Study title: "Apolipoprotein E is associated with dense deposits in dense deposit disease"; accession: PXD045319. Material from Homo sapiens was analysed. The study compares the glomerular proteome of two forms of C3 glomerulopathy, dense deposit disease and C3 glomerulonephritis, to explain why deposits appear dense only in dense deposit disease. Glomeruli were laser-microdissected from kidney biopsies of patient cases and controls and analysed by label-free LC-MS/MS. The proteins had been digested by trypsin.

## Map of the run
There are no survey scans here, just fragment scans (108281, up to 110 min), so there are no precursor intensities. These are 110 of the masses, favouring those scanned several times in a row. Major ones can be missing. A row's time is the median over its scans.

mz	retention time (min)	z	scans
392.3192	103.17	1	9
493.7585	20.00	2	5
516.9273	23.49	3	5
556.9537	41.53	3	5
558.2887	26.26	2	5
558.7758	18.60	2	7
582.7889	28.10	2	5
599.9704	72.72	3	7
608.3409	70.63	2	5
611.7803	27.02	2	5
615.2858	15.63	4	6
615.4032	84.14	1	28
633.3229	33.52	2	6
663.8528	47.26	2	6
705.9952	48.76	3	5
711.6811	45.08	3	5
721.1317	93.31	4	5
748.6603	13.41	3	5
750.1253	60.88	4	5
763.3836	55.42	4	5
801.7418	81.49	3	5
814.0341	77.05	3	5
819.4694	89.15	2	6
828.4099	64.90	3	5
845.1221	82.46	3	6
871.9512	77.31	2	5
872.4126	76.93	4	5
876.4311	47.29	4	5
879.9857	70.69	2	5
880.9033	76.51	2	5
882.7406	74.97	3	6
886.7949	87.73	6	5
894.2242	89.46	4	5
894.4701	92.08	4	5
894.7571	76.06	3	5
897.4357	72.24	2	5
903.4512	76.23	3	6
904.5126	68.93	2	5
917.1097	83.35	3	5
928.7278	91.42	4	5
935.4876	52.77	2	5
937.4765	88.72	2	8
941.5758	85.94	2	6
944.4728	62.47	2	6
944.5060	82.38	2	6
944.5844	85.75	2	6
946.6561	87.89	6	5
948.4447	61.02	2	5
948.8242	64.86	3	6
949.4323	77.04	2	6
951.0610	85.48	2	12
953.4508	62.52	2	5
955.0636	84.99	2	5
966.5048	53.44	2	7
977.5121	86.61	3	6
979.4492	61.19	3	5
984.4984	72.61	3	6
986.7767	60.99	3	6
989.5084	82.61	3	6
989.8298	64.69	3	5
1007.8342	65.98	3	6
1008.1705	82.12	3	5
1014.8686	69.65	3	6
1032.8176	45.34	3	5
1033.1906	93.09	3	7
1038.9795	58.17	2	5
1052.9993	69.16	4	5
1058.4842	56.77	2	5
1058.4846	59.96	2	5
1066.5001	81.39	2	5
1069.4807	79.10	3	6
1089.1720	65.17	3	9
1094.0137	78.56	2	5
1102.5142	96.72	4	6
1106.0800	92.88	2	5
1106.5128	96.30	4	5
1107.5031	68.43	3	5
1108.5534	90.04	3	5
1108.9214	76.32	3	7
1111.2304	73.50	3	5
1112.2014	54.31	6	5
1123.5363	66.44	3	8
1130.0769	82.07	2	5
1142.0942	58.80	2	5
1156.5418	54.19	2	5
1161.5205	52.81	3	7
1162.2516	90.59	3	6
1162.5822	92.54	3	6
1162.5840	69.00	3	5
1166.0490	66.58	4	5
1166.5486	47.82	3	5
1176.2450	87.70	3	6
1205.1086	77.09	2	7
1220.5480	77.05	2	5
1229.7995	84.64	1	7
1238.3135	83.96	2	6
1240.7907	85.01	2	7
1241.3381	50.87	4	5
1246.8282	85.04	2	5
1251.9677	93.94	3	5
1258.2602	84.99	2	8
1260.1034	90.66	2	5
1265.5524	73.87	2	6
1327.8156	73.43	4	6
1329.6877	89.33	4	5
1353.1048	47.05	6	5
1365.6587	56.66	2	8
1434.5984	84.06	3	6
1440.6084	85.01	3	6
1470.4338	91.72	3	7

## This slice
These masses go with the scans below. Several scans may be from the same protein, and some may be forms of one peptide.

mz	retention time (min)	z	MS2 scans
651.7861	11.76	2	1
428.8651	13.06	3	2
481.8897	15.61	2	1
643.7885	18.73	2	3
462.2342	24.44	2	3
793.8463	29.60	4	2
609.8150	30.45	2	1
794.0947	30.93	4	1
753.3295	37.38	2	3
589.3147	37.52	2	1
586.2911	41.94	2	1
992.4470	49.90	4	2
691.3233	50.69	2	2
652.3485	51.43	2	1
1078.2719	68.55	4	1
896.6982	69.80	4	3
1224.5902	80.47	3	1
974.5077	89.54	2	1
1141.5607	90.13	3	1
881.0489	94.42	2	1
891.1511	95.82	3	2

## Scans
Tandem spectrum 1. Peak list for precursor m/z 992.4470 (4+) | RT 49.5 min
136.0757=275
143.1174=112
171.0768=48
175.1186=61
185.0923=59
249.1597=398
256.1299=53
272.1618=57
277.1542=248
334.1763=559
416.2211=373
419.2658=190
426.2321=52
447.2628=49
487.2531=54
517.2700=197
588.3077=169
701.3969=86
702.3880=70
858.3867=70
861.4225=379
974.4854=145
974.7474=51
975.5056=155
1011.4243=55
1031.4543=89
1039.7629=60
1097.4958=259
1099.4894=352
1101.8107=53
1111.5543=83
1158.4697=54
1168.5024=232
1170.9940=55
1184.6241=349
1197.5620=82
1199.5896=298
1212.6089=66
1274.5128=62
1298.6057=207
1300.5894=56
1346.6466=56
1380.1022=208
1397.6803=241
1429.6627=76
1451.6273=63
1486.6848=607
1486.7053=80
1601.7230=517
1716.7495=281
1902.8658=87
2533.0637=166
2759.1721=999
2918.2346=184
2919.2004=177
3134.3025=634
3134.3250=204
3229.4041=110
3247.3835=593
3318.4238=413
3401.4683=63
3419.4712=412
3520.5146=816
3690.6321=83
Assignments: 175.1186 -> y1, 416.2211 -> y4, 517.2700 -> y5, 588.3077 -> y6, 701.3969 -> y7, 861.4225 -> y8, 1111.5543 -> y10, 1212.6089 -> y11, 1429.6627 -> y13, 1486.6848 -> y14, 1601.7230 -> y15, 858.3867 -> y16++, 1031.4543 -> y19++, 2533.0637 -> y23, 2759.1721 -> y25, 1380.1022 -> y25++, 2919.2004 -> y26, 3134.3025 -> y28, 3247.3835 -> y29, 3318.4238 -> y30, 3419.4712 -> y31, 3520.5146 -> y32, 3690.6321 -> y34, 277.1542 -> b2, 334.1763 -> b3, 447.2628 -> b4, 3229.4041 -> y29-H2O, 3401.4683 -> y31-H2O, 702.3880 -> b7-H2O, 1716.7495 -> b31-H2O++, 249.1597 -> a2, 419.2658 -> a4, 256.1299 -> int. TPG, 272.1618 -> int. GIT, 136.0757 -> Imm-Y
Assignment: LYGITTALSQC[Carbamidomethyl]PQ[Deamidated]GHNYC[Carbamidomethyl]SVNN[Deamidated]GGC[Carbamidomethyl]THLC[Carbamidomethyl]LATPGSR
Conf.: weak
Could also be: LYGITTALSQC[Carbamidomethyl]PQGHN[Deamidated]YC[Carbamidomethyl]SVNN[Deamidated]GGC[Carbamidomethyl]THLC[Carbamidomethyl]LATPGSR - very weak; LYGITTALSQC[Carbamidomethyl]PQGHNYC[Carbamidomethyl]SVN[Deamidated]N[Deamidated]GGC[Carbamidomethyl]THLC[Carbamidomethyl]LATPGSR - very weak
Same sequence; the site is what is uncertain.
Source protein: Nidogen-1 (NID1, P14543)

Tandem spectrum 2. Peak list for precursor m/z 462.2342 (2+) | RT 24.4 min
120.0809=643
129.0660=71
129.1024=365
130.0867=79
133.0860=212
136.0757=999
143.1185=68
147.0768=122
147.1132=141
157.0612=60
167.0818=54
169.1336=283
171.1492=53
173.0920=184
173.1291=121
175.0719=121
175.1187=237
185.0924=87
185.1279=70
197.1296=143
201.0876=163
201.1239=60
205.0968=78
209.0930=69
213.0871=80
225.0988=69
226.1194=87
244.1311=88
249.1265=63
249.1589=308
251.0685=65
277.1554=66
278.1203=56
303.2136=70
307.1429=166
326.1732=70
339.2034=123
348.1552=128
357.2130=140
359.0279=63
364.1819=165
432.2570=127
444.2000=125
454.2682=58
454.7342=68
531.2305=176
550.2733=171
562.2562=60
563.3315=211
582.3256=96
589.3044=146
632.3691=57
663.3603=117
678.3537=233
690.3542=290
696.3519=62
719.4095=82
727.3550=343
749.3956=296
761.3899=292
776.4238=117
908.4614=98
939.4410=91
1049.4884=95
Assignments: 175.1187 -> y1, 563.3315 -> y4, 678.3537 -> y5, 749.3956 -> y6, 175.0719 -> b2, 157.0612 -> b2-H2O, 147.0768 -> a2, 120.0809 -> Imm-F
Assignment: SSADFLQR
Conf.: moderate
Source protein: Neurogenic locus notch homolog protein 3 (NOTCH3, Q9UM47), if the peptide is right

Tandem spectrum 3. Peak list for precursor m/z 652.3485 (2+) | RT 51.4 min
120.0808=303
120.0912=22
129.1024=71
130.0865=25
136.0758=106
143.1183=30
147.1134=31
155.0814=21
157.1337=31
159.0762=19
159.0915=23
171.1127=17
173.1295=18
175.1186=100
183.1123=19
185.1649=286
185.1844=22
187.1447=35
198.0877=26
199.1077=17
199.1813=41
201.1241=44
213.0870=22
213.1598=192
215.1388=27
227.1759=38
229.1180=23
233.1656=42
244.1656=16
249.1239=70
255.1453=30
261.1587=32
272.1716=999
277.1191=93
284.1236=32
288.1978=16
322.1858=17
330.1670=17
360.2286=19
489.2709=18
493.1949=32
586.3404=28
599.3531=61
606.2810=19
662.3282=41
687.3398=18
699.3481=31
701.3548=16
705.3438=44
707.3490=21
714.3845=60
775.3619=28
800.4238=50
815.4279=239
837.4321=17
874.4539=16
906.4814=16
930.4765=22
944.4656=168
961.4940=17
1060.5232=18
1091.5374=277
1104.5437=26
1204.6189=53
Assignments: 175.1186 -> y1, 272.1716 -> y2, 599.3531 -> y5, 714.3845 -> y6, 815.4279 -> y7, 944.4656 -> y8, 1091.5374 -> y9, 1204.6189 -> y10, 213.1598 -> b2, 360.2286 -> b3, 489.2709 -> b4, 705.3438 -> b6, 255.1453 -> y2-NH3, 687.3398 -> b6-H2O, 800.4238 -> b7-H2O, 185.1649 -> a2, 201.1241 -> int. DL-CO, 213.0870 -> int. N[Deamidated]P, 229.1180 -> int. DL, 233.1656 -> int. LF-CO, 249.1239 -> int. FE-CO, 261.1587 -> int. LF, 277.1191 -> int. FE, 330.1670 -> int. TDL, 493.1949 -> int. FETD, 120.0808 -> Imm-F
Assignment: VLFETDLVN[Deamidated]PR
Conf.: very strong
Source protein: Nidogen-1 (NID1, P14543)

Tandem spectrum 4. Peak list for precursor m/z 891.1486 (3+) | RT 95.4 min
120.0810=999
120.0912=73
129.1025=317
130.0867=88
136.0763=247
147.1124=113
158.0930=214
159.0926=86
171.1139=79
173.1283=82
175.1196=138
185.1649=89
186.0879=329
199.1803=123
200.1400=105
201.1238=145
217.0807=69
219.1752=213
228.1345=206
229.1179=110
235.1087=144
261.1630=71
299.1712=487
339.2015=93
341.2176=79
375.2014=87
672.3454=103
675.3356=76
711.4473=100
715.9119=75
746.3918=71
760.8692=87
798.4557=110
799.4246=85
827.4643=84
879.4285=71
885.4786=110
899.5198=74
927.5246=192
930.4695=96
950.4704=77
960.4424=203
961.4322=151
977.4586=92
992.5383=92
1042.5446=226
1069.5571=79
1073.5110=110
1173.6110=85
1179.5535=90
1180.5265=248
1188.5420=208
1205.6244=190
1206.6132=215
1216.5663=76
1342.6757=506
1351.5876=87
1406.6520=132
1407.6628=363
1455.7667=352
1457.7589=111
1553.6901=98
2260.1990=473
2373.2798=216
Assignments: none
Assignment: unknown

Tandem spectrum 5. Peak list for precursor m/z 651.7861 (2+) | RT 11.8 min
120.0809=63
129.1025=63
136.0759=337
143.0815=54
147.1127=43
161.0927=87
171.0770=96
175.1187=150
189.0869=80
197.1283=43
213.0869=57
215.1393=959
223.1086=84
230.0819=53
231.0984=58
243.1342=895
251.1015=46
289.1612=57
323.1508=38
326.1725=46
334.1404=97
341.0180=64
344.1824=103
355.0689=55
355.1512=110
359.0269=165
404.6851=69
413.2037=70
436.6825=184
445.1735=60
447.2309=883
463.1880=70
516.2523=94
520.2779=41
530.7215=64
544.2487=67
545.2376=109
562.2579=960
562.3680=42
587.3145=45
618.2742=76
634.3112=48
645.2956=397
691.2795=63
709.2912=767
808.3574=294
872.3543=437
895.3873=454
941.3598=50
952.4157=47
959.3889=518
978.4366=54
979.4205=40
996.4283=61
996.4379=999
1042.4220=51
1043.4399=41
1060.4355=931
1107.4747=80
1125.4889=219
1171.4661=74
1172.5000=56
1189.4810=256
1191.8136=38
Assignments: 175.1187 -> y1, 289.1612 -> y2, 447.2309 -> y4, 562.2579 -> y5, 709.2912 -> y6, 355.1512 -> y6++, 872.3543 -> y7, 436.6825 -> y7++, 959.3889 -> y8, 1060.4355 -> y9, 530.7215 -> y9++, 1189.4810 -> y10, 243.1342 -> b2, 344.1824 -> b3, 544.2487 -> y5-H2O, 645.2956 -> y6-CH4SO, 691.2795 -> y6-H2O, 323.1508 -> y6-CH4SO++, 808.3574 -> y7-CH4SO, 404.6851 -> y7-CH4SO++, 895.3873 -> y8-CH4SO, 996.4379 -> y9-CH4SO, 1042.4220 -> y9-H2O, 1171.4661 -> y10-H2O, 326.1725 -> b3-H2O, 413.2037 -> b4-H2O, 215.1393 -> a2, 161.0927 -> int. TS-CO, 171.0770 -> int. TS-H2O, 189.0869 -> int. TS, 213.0869 -> int. ET-H2O, 223.1086 -> int. SY-CO, 231.0984 -> int. ET, 251.1015 -> int. SY, 136.0759 -> Imm-Y
Assignment: IETSYM[Oxidation]DGTNR
Conf.: very strong
Source protein: Nidogen-1 (NID1, P14543)

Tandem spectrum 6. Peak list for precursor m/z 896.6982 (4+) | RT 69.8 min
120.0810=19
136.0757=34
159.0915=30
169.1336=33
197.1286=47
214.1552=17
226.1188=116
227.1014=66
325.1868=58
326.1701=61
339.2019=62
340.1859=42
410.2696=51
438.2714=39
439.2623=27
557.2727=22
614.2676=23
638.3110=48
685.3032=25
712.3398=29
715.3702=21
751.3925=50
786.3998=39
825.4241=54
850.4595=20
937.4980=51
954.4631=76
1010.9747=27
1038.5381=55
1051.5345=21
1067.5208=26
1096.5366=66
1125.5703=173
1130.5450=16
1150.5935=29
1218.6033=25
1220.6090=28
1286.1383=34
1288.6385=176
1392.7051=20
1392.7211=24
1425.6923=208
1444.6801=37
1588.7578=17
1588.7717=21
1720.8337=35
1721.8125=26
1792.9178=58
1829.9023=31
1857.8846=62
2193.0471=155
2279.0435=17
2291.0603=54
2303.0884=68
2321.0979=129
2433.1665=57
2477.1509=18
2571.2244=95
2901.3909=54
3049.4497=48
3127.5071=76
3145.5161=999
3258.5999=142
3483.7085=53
Assignments: 638.3110 -> y6, 751.3925 -> y7, 850.4595 -> y8, 937.4980 -> y9, 1038.5381 -> y10, 1125.5703 -> y11, 1288.6385 -> y12, 1425.6923 -> y13, 1588.7578 -> y14, 1096.5366 -> y19++, 2321.0979 -> y20, 2571.2244 -> y22, 1286.1383 -> y22++, 2901.3909 -> y26, 3145.5161 -> y28, 3258.5999 -> y29, 197.1286 -> b2, 326.1701 -> b3, 439.2623 -> b4, 1150.5935 -> b11, 1392.7211 -> b13, 2303.0884 -> y20-H2O, 3127.5071 -> y28-H2O, 169.1336 -> a2, 227.1014 -> int. PQ[Deamidated], 340.1859 -> int. PQ[Deamidated]I, 120.0810 -> Imm-F, 136.0757 -> Imm-Y
Assignment: VPQ[Deamidated]IPFGSSVHIEPYTELYHYSTSVITSSSTR
Conf.: weak
Could also be: VPQIPFGSSVHIEPYTELYHYSTSVITSSSTR isolated at M+1 - very weak
The 1 Da shift has two readings: isotope or deamidation.
Source protein: Nidogen-1 (NID1, P14543)

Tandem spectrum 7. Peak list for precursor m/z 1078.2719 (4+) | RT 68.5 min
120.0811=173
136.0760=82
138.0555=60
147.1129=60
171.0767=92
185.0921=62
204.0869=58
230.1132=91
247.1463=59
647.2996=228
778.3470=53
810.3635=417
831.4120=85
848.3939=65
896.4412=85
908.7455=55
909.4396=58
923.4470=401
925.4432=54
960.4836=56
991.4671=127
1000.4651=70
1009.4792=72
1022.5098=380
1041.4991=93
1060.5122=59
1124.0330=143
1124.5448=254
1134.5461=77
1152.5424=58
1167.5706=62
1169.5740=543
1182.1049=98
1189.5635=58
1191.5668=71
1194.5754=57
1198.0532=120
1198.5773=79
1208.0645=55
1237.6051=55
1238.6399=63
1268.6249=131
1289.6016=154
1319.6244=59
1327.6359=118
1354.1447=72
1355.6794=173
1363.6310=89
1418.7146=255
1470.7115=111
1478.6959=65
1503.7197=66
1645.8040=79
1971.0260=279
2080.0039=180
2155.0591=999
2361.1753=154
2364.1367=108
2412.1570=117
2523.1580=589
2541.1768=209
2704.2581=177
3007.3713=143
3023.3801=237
Assignments: 147.1129 -> y1, 647.2996 -> y5, 810.3635 -> y6, 923.4470 -> y7, 1022.5098 -> y8, 1169.5740 -> y9, 1355.6794 -> y11, 1470.7115 -> y12, 1289.6016 -> y33+++, 230.1132 -> b2, 1000.4651 -> b17++, 2541.1768 -> b22, 1327.6359 -> b23++, 1167.5706 -> b31+++, 1152.5424 -> y9-NH3, 991.4671 -> b17-H2O++, 1198.0532 -> b21-H2O++, 2523.1580 -> b22-H2O, 185.0921 -> int. PS, 247.1463 -> int. VF, 120.0811 -> Imm-F, 136.0760 -> Imm-Y
Assignment: QTITFQ[Deamidated]EC[Carbamidomethyl]VHDDSRPALPSTQQLSVDSVFVLYNQEEK
Conf.: weak
Could also be: QTITFQEC[Carbamidomethyl]VHDDSRPALPSTQ[Deamidated]QLSVDSVFVLYNQEEK - very weak; QTITFQEC[Carbamidomethyl]VHDDSRPALPSTQQ[Deamidated]LSVDSVFVLYNQEEK - very weak; Q[Deamidated]TITFQEC[Carbamidomethyl]VHDDSRPALPSTQQLSVDSVFVLYNQEEK - very weak
Same sequence; the site is what is uncertain.
Source protein: Nidogen-1 (NID1, P14543), if the peptide is right

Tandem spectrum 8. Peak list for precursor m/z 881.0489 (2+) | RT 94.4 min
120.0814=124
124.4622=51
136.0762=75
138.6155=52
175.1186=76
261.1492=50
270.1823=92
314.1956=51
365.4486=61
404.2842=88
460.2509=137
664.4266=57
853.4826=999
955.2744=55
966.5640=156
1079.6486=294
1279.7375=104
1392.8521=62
Assignments: 175.1186 -> y1, 853.4826 -> y7, 966.5640 -> y8, 1079.6486 -> y9, 1392.8521 -> y12, 270.1823 -> b3
Assignment: GVLVLTVLLPPEELLR
Conf.: strong
Source protein: Neurogenic locus notch homolog protein 3 (NOTCH3, Q9UM47)

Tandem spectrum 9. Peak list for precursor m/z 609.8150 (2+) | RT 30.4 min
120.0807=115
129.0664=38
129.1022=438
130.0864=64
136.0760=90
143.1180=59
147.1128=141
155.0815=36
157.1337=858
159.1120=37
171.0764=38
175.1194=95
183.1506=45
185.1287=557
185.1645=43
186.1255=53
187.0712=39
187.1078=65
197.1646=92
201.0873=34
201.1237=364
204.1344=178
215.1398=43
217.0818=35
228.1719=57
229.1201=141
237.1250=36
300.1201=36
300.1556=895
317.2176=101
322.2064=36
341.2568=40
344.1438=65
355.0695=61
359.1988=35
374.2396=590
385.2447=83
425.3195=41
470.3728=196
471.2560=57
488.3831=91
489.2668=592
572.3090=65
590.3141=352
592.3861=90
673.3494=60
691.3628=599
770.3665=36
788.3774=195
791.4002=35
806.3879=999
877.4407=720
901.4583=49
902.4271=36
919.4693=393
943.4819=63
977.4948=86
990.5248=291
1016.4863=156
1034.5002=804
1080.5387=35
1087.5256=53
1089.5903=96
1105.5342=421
Assignments: 147.1128 -> y1, 204.1344 -> y2, 317.2176 -> y3, 374.2396 -> y4, 489.2668 -> y5, 590.3141 -> y6, 691.3628 -> y7, 806.3879 -> y8, 919.4693 -> y9, 1034.5002 -> y10, 1105.5342 -> y11, 185.1287 -> b2, 300.1556 -> b3, 129.1022 -> y1-H2O, 130.0864 -> y1-NH3, 186.1255 -> y2-H2O, 187.1078 -> y2-NH3, 471.2560 -> y5-H2O, 572.3090 -> y6-H2O, 673.3494 -> y7-H2O, 788.3774 -> y8-H2O, 901.4583 -> y9-H2O, 1016.4863 -> y10-H2O, 1087.5256 -> y11-H2O, 157.1337 -> a2, 187.0712 -> int. AD, 201.1237 -> int. DL-CO, 217.0818 -> int. DT, 229.1201 -> int. DL, 344.1438 -> int. DLD
Assignment: LADLDTTDGLGK
Conf.: very strong
Source protein: Nidogen-1 (NID1, P14543)

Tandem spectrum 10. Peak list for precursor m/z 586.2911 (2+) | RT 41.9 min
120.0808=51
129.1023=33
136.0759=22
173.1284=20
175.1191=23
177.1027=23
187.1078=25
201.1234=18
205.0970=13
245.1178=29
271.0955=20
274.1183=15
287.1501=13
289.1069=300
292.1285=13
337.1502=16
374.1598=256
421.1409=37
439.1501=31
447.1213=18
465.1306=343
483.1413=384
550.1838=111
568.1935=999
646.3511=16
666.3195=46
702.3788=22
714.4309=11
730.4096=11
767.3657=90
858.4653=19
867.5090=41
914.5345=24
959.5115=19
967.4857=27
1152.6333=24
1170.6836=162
Assignments: 175.1191 -> y1, 666.3195 -> y6, 767.3657 -> y7, 967.4857 -> y9, 205.0970 -> b2, 292.1285 -> b3, 274.1183 -> b3-H2O, 177.1027 -> a2, 120.0808 -> Imm-F
Assignment: GFSITGGEFTR
Conf.: strong
Source protein: Nidogen-1 (NID1, P14543)

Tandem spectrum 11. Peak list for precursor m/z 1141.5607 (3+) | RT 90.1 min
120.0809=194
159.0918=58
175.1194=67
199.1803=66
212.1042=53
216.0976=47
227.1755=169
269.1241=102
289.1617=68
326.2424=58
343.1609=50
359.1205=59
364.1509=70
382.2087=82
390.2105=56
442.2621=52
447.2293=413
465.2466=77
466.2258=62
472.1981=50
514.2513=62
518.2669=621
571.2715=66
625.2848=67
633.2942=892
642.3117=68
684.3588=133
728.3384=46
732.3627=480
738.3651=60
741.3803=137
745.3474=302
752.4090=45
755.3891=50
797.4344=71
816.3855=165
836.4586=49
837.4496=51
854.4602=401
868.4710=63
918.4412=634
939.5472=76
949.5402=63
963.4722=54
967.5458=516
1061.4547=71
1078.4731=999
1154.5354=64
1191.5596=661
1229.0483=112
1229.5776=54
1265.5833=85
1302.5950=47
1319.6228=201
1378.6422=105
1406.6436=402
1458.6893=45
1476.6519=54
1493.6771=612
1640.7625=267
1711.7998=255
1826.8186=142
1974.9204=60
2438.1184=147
Assignments: 175.1194 -> y1, 289.1617 -> y2, 390.2105 -> y3, 447.2293 -> y4, 518.2669 -> y5, 633.2942 -> y6, 732.3627 -> y7, 918.4412 -> y8, 1078.4731 -> y9, 1191.5596 -> y10, 1319.6228 -> y11, 1406.6436 -> y12, 1493.6771 -> y13, 1640.7625 -> y14, 1711.7998 -> y15, 1826.8186 -> y16, 227.1755 -> b2, 326.2424 -> b3, 684.3588 -> b6, 797.4344 -> b7, 854.4602 -> b8, 967.5458 -> b9, 1061.4547 -> y9-NH3, 1302.5950 -> y11-NH3, 1476.6519 -> y13-NH3, 2438.1184 -> y22-H2O, 836.4586 -> b8-H2O, 949.5402 -> b9-H2O, 199.1803 -> a2, 939.5472 -> a9, 212.1042 -> int. PN, 216.0976 -> int. SQ, 269.1241 -> int. PNG, 343.1609 -> int. VQD, 359.1205 -> int. QDD, 364.1509 -> int. TFD, 382.2087 -> int. GLPN, 120.0809 -> Imm-F, 159.0918 -> Imm-W
Assignment: ILVQDDLGLPNGLTFDAFSSQLC[Carbamidomethyl]WVDAGTNR
Conf.: very strong
Source protein: Nidogen-1 (NID1, P14543)

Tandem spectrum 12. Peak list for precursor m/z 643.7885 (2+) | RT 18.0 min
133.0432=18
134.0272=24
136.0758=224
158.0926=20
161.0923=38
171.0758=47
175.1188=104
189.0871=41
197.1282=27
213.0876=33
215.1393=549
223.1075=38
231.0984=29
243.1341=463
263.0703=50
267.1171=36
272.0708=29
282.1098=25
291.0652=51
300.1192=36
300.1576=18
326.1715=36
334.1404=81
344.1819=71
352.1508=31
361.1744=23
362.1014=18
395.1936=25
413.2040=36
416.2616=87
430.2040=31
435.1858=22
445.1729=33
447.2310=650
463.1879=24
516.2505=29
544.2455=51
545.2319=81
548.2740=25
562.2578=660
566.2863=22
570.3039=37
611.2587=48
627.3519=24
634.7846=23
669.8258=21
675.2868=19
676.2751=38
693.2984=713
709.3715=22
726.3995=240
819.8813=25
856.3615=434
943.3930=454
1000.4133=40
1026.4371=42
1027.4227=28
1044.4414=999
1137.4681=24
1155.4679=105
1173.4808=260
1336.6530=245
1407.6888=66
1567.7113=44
Relative to scan 5, the neutral mass is about 16.00 Da lighter. Recurring here: scan 5's b2, b3, y1, y4 and y5. Shifted by that mass: scan 5's y6 to 693.2984, y7 to 856.3615, y8 to 943.3930, y9 to 1044.4414, y10 to 1173.4808.
Assignments: 175.1188 -> y1, 447.2310 -> y4, 562.2578 -> y5, 693.2984 -> y6, 856.3615 -> y7, 943.3930 -> y8, 1044.4414 -> y9, 1173.4808 -> y10, 243.1341 -> b2, 344.1819 -> b3, 158.0926 -> y1-NH3, 430.2040 -> y4-NH3, 544.2455 -> y5-H2O, 545.2319 -> y5-NH3, 675.2868 -> y6-H2O, 676.2751 -> y6-NH3, 1026.4371 -> y9-H2O, 1027.4227 -> y9-NH3, 1155.4679 -> y10-H2O, 326.1715 -> b3-H2O, 413.2040 -> b4-H2O, 215.1393 -> a2, 634.7846 -> p-H2O++, 161.0923 -> int. TS-CO, 171.0758 -> int. TS-H2O, 189.0871 -> int. TS, 213.0876 -> int. ET-H2O, 231.0984 -> int. ET, 334.1404 -> int. TSY-H2O, 352.1508 -> int. TSY, 136.0758 -> Imm-Y
Assignment: IETSYMDGTNR
Conf.: very strong
Source protein: Nidogen-1 (NID1, P14543)

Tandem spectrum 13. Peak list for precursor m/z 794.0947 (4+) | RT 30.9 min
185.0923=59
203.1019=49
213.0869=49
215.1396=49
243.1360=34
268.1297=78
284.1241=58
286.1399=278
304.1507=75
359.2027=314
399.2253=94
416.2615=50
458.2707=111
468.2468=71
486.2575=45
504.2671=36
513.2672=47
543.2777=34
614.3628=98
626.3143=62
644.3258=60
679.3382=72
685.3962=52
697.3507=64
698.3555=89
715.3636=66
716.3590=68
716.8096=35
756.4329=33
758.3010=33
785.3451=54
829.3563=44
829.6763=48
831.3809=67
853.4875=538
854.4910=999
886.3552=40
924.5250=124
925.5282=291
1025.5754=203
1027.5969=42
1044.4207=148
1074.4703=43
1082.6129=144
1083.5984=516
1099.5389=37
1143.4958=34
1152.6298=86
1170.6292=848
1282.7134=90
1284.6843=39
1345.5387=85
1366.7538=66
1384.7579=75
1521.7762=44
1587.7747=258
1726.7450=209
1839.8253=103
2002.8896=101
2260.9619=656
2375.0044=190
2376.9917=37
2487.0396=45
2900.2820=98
Assignments: 1099.5389 -> y10, 1726.7450 -> y16, 1839.8253 -> y17, 2002.8896 -> y18, 2375.0044 -> y21
Assignment: EGSPDALQN[Deamidated]PC[Carbamidomethyl]YIGTHGC[Carbamidomethyl]DTNAAC[Carbamidomethyl]RPGPR isolated at M+1
Conf.: very weak
Could also be: EGSPDALQ[Deamidated]N[Deamidated]PC[Carbamidomethyl]YIGTHGC[Carbamidomethyl]DTNAAC[Carbamidomethyl]RPGPR - very weak
The 1 Da shift has two readings: isotope or deamidation.
Source protein: Nidogen-1 (NID1, P14543), if the peptide is right

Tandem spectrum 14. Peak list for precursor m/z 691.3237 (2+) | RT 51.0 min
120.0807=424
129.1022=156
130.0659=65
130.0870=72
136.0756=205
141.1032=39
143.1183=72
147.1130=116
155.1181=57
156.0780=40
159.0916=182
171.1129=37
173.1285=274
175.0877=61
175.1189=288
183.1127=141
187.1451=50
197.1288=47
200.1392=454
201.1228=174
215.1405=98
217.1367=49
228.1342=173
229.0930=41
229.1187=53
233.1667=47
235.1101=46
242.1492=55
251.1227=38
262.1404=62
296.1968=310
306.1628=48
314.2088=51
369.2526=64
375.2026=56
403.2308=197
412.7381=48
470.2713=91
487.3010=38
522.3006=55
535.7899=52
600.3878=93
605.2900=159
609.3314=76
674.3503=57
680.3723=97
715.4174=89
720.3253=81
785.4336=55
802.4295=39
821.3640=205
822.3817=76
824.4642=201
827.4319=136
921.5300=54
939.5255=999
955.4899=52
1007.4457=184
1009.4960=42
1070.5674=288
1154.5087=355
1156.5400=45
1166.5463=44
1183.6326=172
Assignments: 175.1189 -> y1, 403.2308 -> y3, 605.2900 -> y5, 821.3640 -> y7, 1007.4457 -> y8, 1154.5087 -> y9, 228.1342 -> b2, 375.2026 -> b3, 200.1392 -> a2, 120.0807 -> Imm-F, 159.0916 -> Imm-W
Assignment: NIFWTDSN[Deamidated]LDR
Conf.: very strong
Source protein: Nidogen-1 (NID1, P14543)

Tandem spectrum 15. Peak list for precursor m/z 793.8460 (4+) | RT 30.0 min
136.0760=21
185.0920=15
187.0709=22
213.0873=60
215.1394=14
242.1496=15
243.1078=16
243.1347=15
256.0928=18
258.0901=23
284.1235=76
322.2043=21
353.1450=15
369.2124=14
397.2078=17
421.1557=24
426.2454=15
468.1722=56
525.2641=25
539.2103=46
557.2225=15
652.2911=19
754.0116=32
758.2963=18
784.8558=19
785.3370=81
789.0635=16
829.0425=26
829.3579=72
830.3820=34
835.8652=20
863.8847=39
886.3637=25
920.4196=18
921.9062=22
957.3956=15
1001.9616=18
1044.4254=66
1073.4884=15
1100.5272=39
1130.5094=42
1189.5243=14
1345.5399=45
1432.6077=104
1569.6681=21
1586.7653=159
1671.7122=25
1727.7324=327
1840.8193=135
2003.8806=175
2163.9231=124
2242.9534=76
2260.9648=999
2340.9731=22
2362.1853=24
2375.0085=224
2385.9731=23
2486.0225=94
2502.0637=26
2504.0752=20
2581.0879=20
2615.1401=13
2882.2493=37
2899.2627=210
Assignments: 426.2454 -> y4, 1100.5272 -> y10, 1432.6077 -> y13, 1569.6681 -> y14, 785.3370 -> y14++, 835.8652 -> y15++, 1727.7324 -> y16, 1840.8193 -> y17, 2003.8806 -> y18, 2163.9231 -> y19, 2260.9648 -> y20, 2375.0085 -> y21, 2899.2627 -> y26, 187.0709 -> b2, 557.2225 -> b6, 2242.9534 -> y20-H2O, 2486.0225 -> y22-NH3, 2882.2493 -> y26-NH3, 256.0928 -> b3-H2O, 353.1450 -> b4-H2O, 468.1722 -> b5-H2O, 539.2103 -> b6-H2O, 652.2911 -> b7-H2O, 185.0920 -> int. SP, 213.0873 -> int. PD, 242.1496 -> int. LQ, 243.1078 -> int. QN, 258.0901 -> int. PC[Carbamidomethyl], 284.1235 -> int. PDA, 397.2078 -> int. PDAL, 421.1557 -> int. PC[Carbamidomethyl]Y, 525.2641 -> int. PDALQ, 136.0760 -> Imm-Y
Assignment: EGSPDALQNPC[Carbamidomethyl]YIGTHGC[Carbamidomethyl]DTN[Deamidated]AAC[Carbamidomethyl]RPGPR
Conf.: strong
Source protein: Nidogen-1 (NID1, P14543)

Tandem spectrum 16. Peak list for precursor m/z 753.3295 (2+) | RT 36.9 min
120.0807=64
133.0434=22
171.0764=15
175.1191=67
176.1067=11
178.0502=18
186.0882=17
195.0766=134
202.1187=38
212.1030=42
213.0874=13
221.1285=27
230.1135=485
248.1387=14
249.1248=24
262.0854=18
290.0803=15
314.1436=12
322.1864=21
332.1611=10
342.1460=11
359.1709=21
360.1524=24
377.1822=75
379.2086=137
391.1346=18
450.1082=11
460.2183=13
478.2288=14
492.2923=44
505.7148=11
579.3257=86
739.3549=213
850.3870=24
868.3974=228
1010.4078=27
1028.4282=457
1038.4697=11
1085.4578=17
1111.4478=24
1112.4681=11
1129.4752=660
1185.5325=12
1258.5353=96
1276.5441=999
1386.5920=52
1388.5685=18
Assignments: 175.1191 -> y1, 322.1864 -> y2, 379.2086 -> y3, 492.2923 -> y4, 579.3257 -> y5, 739.3549 -> y6, 868.3974 -> y7, 1028.4282 -> y8, 1129.4752 -> y9, 1276.5441 -> y10, 230.1135 -> b2, 377.1822 -> b3, 478.2288 -> b4, 850.3870 -> y7-H2O, 505.7148 -> y8-H2O++, 1258.5353 -> y10-H2O, 1386.5920 -> y11-H2O, 212.1030 -> b2-H2O, 213.0874 -> b2-NH3, 359.1709 -> b3-H2O, 360.1524 -> b3-NH3, 460.2183 -> b4-H2O, 202.1187 -> a2, 221.1285 -> int. FT-CO, 249.1248 -> int. FT, 262.0854 -> int. TC[Carbamidomethyl], 290.0803 -> int. C[Carbamidomethyl]E, 450.1082 -> int. C[Carbamidomethyl]EC[Carbamidomethyl], 120.0807 -> Imm-F, 133.0434 -> Imm-C(cam)
Assignment: TQFTC[Carbamidomethyl]EC[Carbamidomethyl]SIGFR
Conf.: very strong
Source protein: Nidogen-1 (NID1, P14543)

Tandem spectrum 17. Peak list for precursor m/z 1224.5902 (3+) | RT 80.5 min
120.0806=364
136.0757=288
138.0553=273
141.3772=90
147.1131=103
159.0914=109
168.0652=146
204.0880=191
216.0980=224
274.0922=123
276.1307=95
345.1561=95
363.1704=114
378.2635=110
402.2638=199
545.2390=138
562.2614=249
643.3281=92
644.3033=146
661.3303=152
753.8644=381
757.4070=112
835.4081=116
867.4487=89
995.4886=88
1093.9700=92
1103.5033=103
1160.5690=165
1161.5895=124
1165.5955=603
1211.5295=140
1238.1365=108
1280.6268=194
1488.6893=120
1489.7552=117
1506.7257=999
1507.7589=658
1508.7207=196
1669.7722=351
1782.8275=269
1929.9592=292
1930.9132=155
Assignments: 147.1131 -> y1, 867.4487 -> y7, 995.4886 -> y8, 1165.5955 -> y10, 1280.6268 -> y11, 1506.7257 -> y13, 753.8644 -> y13++, 1669.7722 -> y14, 835.4081 -> y14++, 1929.9592 -> y16, 216.0980 -> b2, 363.1704 -> b3, 562.2614 -> b5, 661.3303 -> b6, 1488.6893 -> y13-H2O, 345.1561 -> b3-H2O, 545.2390 -> b5-NH3, 643.3281 -> b6-H2O, 644.3033 -> b6-NH3, 120.0806 -> Imm-F, 136.0757 -> Imm-Y
Assignment: NTFQAVLASSDSSSYAIFLYPEDGLQFHTTFSK
Conf.: strong
Source protein: Nidogen-1 (NID1, P14543)

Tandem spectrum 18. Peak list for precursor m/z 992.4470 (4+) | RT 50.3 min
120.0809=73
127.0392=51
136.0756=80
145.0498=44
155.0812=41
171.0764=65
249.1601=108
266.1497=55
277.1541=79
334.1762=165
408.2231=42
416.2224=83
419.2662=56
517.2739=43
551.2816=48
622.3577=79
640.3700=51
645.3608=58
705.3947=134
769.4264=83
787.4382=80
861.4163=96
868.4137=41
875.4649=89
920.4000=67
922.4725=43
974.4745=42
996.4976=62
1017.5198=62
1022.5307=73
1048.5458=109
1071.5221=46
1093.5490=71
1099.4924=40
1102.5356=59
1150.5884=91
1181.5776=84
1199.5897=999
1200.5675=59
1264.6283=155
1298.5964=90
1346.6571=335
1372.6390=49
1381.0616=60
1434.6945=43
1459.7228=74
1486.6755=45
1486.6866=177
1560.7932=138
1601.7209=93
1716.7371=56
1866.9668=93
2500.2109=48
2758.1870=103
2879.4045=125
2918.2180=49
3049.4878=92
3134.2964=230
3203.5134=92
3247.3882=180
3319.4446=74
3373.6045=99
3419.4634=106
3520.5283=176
Assignments: 416.2224 -> y4, 517.2739 -> y5, 861.4163 -> y8, 1372.6390 -> y12, 1486.6866 -> y14, 1601.7209 -> y15, 2758.1870 -> y25, 2918.2180 -> y26, 3134.2964 -> y28, 3247.3882 -> y29, 3419.4634 -> y31, 3520.5283 -> y32, 277.1541 -> b2, 334.1762 -> b3, 1434.6945 -> b13, 1093.5490 -> y10-H2O, 1716.7371 -> b31-H2O++, 249.1601 -> a2, 136.0756 -> Imm-Y
Assignment: LYGITTALSQ[Deamidated]C[Carbamidomethyl]PQGHNYC[Carbamidomethyl]SVNN[Deamidated]GGC[Carbamidomethyl]THLC[Carbamidomethyl]LATPGSR
Conf.: weak
Could also be: LYGITTALSQC[Carbamidomethyl]PQGHNYC[Carbamidomethyl]SVN[Deamidated]N[Deamidated]GGC[Carbamidomethyl]THLC[Carbamidomethyl]LATPGSR - very weak; LYGITTALSQC[Carbamidomethyl]PQ[Deamidated]GHNYC[Carbamidomethyl]SVNN[Deamidated]GGC[Carbamidomethyl]THLC[Carbamidomethyl]LATPGSR - very weak; LYGITTALSQC[Carbamidomethyl]PQGHN[Deamidated]YC[Carbamidomethyl]SVNN[Deamidated]GGC[Carbamidomethyl]THLC[Carbamidomethyl]LATPGSR - very weak
Same sequence; the site is what is uncertain.
Source protein: Nidogen-1 (NID1, P14543)

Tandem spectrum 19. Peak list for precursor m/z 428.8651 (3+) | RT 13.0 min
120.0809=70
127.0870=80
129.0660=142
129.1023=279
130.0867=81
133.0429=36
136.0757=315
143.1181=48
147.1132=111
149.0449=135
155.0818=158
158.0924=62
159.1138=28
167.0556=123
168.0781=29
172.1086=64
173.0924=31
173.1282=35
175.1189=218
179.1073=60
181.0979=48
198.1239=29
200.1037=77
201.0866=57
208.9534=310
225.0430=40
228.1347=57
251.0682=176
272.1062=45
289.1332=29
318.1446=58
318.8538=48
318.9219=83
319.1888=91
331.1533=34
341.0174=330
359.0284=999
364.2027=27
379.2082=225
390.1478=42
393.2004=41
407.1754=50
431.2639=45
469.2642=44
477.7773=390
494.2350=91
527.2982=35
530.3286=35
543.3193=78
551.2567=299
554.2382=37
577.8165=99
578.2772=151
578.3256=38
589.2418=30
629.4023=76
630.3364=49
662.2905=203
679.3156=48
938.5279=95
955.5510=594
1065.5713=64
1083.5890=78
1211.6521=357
Assignments: 175.1189 -> y1, 379.2082 -> y3, 494.2350 -> y4, 551.2567 -> y5, 679.3156 -> y6, 289.1332 -> b2, 158.0924 -> y1-NH3, 662.2905 -> y6-NH3, 331.1533 -> y6-H2O++, 272.1062 -> b2-NH3, 589.2418 -> b5-NH3, 133.0429 -> a1, 318.1446 -> int. PGY, 120.0809 -> Imm-F, 136.0757 -> Imm-Y
Assignment: C[Carbamidomethyl]KPGYQGDGFR
Conf.: very strong
Source protein: Nidogen-1 (NID1, P14543)

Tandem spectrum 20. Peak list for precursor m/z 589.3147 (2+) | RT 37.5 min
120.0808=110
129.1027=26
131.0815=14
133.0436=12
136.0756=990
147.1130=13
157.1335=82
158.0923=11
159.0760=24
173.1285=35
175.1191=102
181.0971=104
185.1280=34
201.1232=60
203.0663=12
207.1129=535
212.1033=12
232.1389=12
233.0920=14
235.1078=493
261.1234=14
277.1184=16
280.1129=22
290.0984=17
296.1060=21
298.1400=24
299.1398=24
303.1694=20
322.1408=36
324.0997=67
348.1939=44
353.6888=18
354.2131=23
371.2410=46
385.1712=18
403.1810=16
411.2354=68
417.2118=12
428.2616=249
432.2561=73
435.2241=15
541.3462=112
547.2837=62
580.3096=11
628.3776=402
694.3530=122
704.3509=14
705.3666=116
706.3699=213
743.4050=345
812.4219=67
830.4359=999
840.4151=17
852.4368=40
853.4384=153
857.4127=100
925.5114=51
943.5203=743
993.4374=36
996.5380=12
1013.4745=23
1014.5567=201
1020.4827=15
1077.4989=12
Assignments: 175.1191 -> y1, 371.2410 -> y3, 428.2616 -> y4, 541.3462 -> y5, 628.3776 -> y6, 743.4050 -> y7, 830.4359 -> y8, 943.5203 -> y9, 1014.5567 -> y10, 235.1078 -> b2, 348.1939 -> b3, 435.2241 -> b4, 158.0923 -> y1-NH3, 354.2131 -> y3-NH3, 411.2354 -> y4-NH3, 812.4219 -> y8-H2O, 925.5114 -> y9-H2O, 417.2118 -> b4-H2O, 207.1129 -> a2, 580.3096 -> p-H2O++, 157.1335 -> int. AL-CO, 173.1285 -> int. LS-CO, 185.1280 -> int. AL, 201.1232 -> int. LS, 203.0663 -> int. SN[Deamidated], 290.0984 -> int. SN[Deamidated]S, 403.1810 -> int. LSN[Deamidated]S, 136.0756 -> Imm-Y
Assignment: YALSN[Deamidated]SIGPVR
Conf.: very strong
Source protein: Nidogen-1 (NID1, P14543)

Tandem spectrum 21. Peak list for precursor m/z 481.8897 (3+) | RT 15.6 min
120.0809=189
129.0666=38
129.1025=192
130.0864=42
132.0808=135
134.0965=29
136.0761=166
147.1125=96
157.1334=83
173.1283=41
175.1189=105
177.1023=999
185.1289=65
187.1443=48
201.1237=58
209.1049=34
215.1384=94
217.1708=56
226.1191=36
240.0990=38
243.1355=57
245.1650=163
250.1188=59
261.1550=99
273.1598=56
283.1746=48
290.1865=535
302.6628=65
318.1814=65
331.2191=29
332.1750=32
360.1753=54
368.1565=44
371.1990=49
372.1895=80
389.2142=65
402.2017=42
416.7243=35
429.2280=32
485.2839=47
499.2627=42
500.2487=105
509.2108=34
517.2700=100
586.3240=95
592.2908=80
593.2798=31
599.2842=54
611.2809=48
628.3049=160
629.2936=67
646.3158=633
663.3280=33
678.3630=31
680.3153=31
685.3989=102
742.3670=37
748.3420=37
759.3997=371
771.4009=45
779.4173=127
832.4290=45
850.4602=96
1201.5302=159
Assignments: 175.1189 -> y1, 331.2191 -> y2, 302.6628 -> y5++, 360.1753 -> y6++, 1201.5302 -> y10, 243.1355 -> b2, 215.1384 -> a2, 136.0761 -> Imm-Y
Assignment: IETSYMDGTN[Deamidated]RR
Conf.: weak
Source protein: Nidogen-1 (NID1, P14543), if the peptide is right

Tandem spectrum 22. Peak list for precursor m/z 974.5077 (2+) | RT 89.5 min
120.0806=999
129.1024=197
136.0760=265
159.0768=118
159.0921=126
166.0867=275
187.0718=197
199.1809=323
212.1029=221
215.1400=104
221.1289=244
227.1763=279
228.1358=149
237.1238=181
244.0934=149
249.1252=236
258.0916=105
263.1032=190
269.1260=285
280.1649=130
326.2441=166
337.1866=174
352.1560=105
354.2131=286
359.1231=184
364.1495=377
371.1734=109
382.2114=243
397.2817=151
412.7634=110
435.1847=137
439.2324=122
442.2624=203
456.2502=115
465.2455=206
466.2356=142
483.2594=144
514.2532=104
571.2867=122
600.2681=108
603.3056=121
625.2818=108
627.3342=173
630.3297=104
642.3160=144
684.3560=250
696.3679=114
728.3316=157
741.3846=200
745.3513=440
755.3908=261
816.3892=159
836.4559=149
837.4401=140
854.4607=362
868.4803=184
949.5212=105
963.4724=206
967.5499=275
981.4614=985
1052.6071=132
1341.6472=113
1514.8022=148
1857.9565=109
Against scan 11, this peptide measures about 1474.66 Da lighter. Shared peaks include scan 11's b2, b3, b6, b8 and b9. Shifted by that mass: that scan's y16 to 352.1560 (y3 here).
Assignments: 166.0867 -> y1, 237.1238 -> y2, 352.1560 -> y3, 600.2681 -> y5, 981.4614 -> y9, 227.1763 -> b2, 326.2441 -> b3, 684.3560 -> b6, 854.4607 -> b8, 967.5499 -> b9, 836.4559 -> b8-H2O, 837.4401 -> b8-NH3, 199.1809 -> a2, 269.1260 -> int. PNG, 359.1231 -> int. QDD, 364.1495 -> int. TFD, 382.2114 -> int. GLPN, 483.2594 -> int. PNGLT, 630.3297 -> int. PNGLTF, 120.0806 -> Imm-F
Assignment: ILVQDDLGLPNGLTFDAF
Conf.: strong
Source protein: Nidogen-1 (NID1, P14543)

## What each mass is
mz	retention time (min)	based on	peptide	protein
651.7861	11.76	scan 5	IETSYM[Oxidation]DGTNR	NID1
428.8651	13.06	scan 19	C[Carbamidomethyl]KPGYQGDGFR	NID1
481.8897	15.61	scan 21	IETSYMDGTN[Deamidated]RR (only a guess)	NID1, if the peptide is right
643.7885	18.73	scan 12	IETSYMDGTNR	NID1
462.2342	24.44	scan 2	SSADFLQR (uncertain)	NOTCH3, if the peptide is right
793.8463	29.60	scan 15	EGSPDALQNPC[Carbamidomethyl]YIGTHGC[Carbamidomethyl]DTN[Deamidated]AAC[Carbamidomethyl]RPGPR	NID1
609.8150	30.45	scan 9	LADLDTTDGLGK	NID1
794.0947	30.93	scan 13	EGSPDALQN[Deamidated]PC[Carbamidomethyl]YIGTHGC[Carbamidomethyl]DTNAAC[Carbamidomethyl]RPGPR isolated at M+1 (only a guess)	NID1, if the peptide is right
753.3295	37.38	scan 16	TQFTC[Carbamidomethyl]EC[Carbamidomethyl]SIGFR	NID1
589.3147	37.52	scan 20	YALSN[Deamidated]SIGPVR	NID1
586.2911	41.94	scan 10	GFSITGGEFTR	NID1
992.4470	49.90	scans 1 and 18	LYGITTALSQC[Carbamidomethyl]PQ[Deamidated]GHNYC[Carbamidomethyl]SVNN[Deamidated]GGC[Carbamidomethyl]THLC[Carbamidomethyl]LATPGSR (site uncertain)	NID1
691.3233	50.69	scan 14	NIFWTDSN[Deamidated]LDR	NID1
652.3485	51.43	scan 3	VLFETDLVN[Deamidated]PR	NID1
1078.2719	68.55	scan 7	QTITFQ[Deamidated]EC[Carbamidomethyl]VHDDSRPALPSTQQLSVDSVFVLYNQEEK (only a guess)	NID1, if the peptide is right
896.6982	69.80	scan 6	VPQ[Deamidated]IPFGSSVHIEPYTELYHYSTSVITSSSTR (uncertain)	NID1
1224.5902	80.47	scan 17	NTFQAVLASSDSSSYAIFLYPEDGLQFHTTFSK	NID1
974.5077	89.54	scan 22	ILVQDDLGLPNGLTFDAF	NID1
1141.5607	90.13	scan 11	ILVQDDLGLPNGLTFDAFSSQLC[Carbamidomethyl]WVDAGTNR	NID1
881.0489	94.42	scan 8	GVLVLTVLLPPEELLR	NOTCH3
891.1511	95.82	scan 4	unknown	-

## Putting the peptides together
- Scans 1, 3, 5, 6, 9, 10, 11, 12, 14, 15, 16, 17, 18, 19, 20 and 22: 14 peptides of Nidogen-1 (NID1, P14543). These scans cover residues 108-119, 177-209, 508-518, 556-587, 651-702, 828-838, 1034-1044, 1057-1067, 1090-1100, 1102-1132 and 1195-1230 of its 1247 residues. Scans 7, 13 and 21 may belong here too.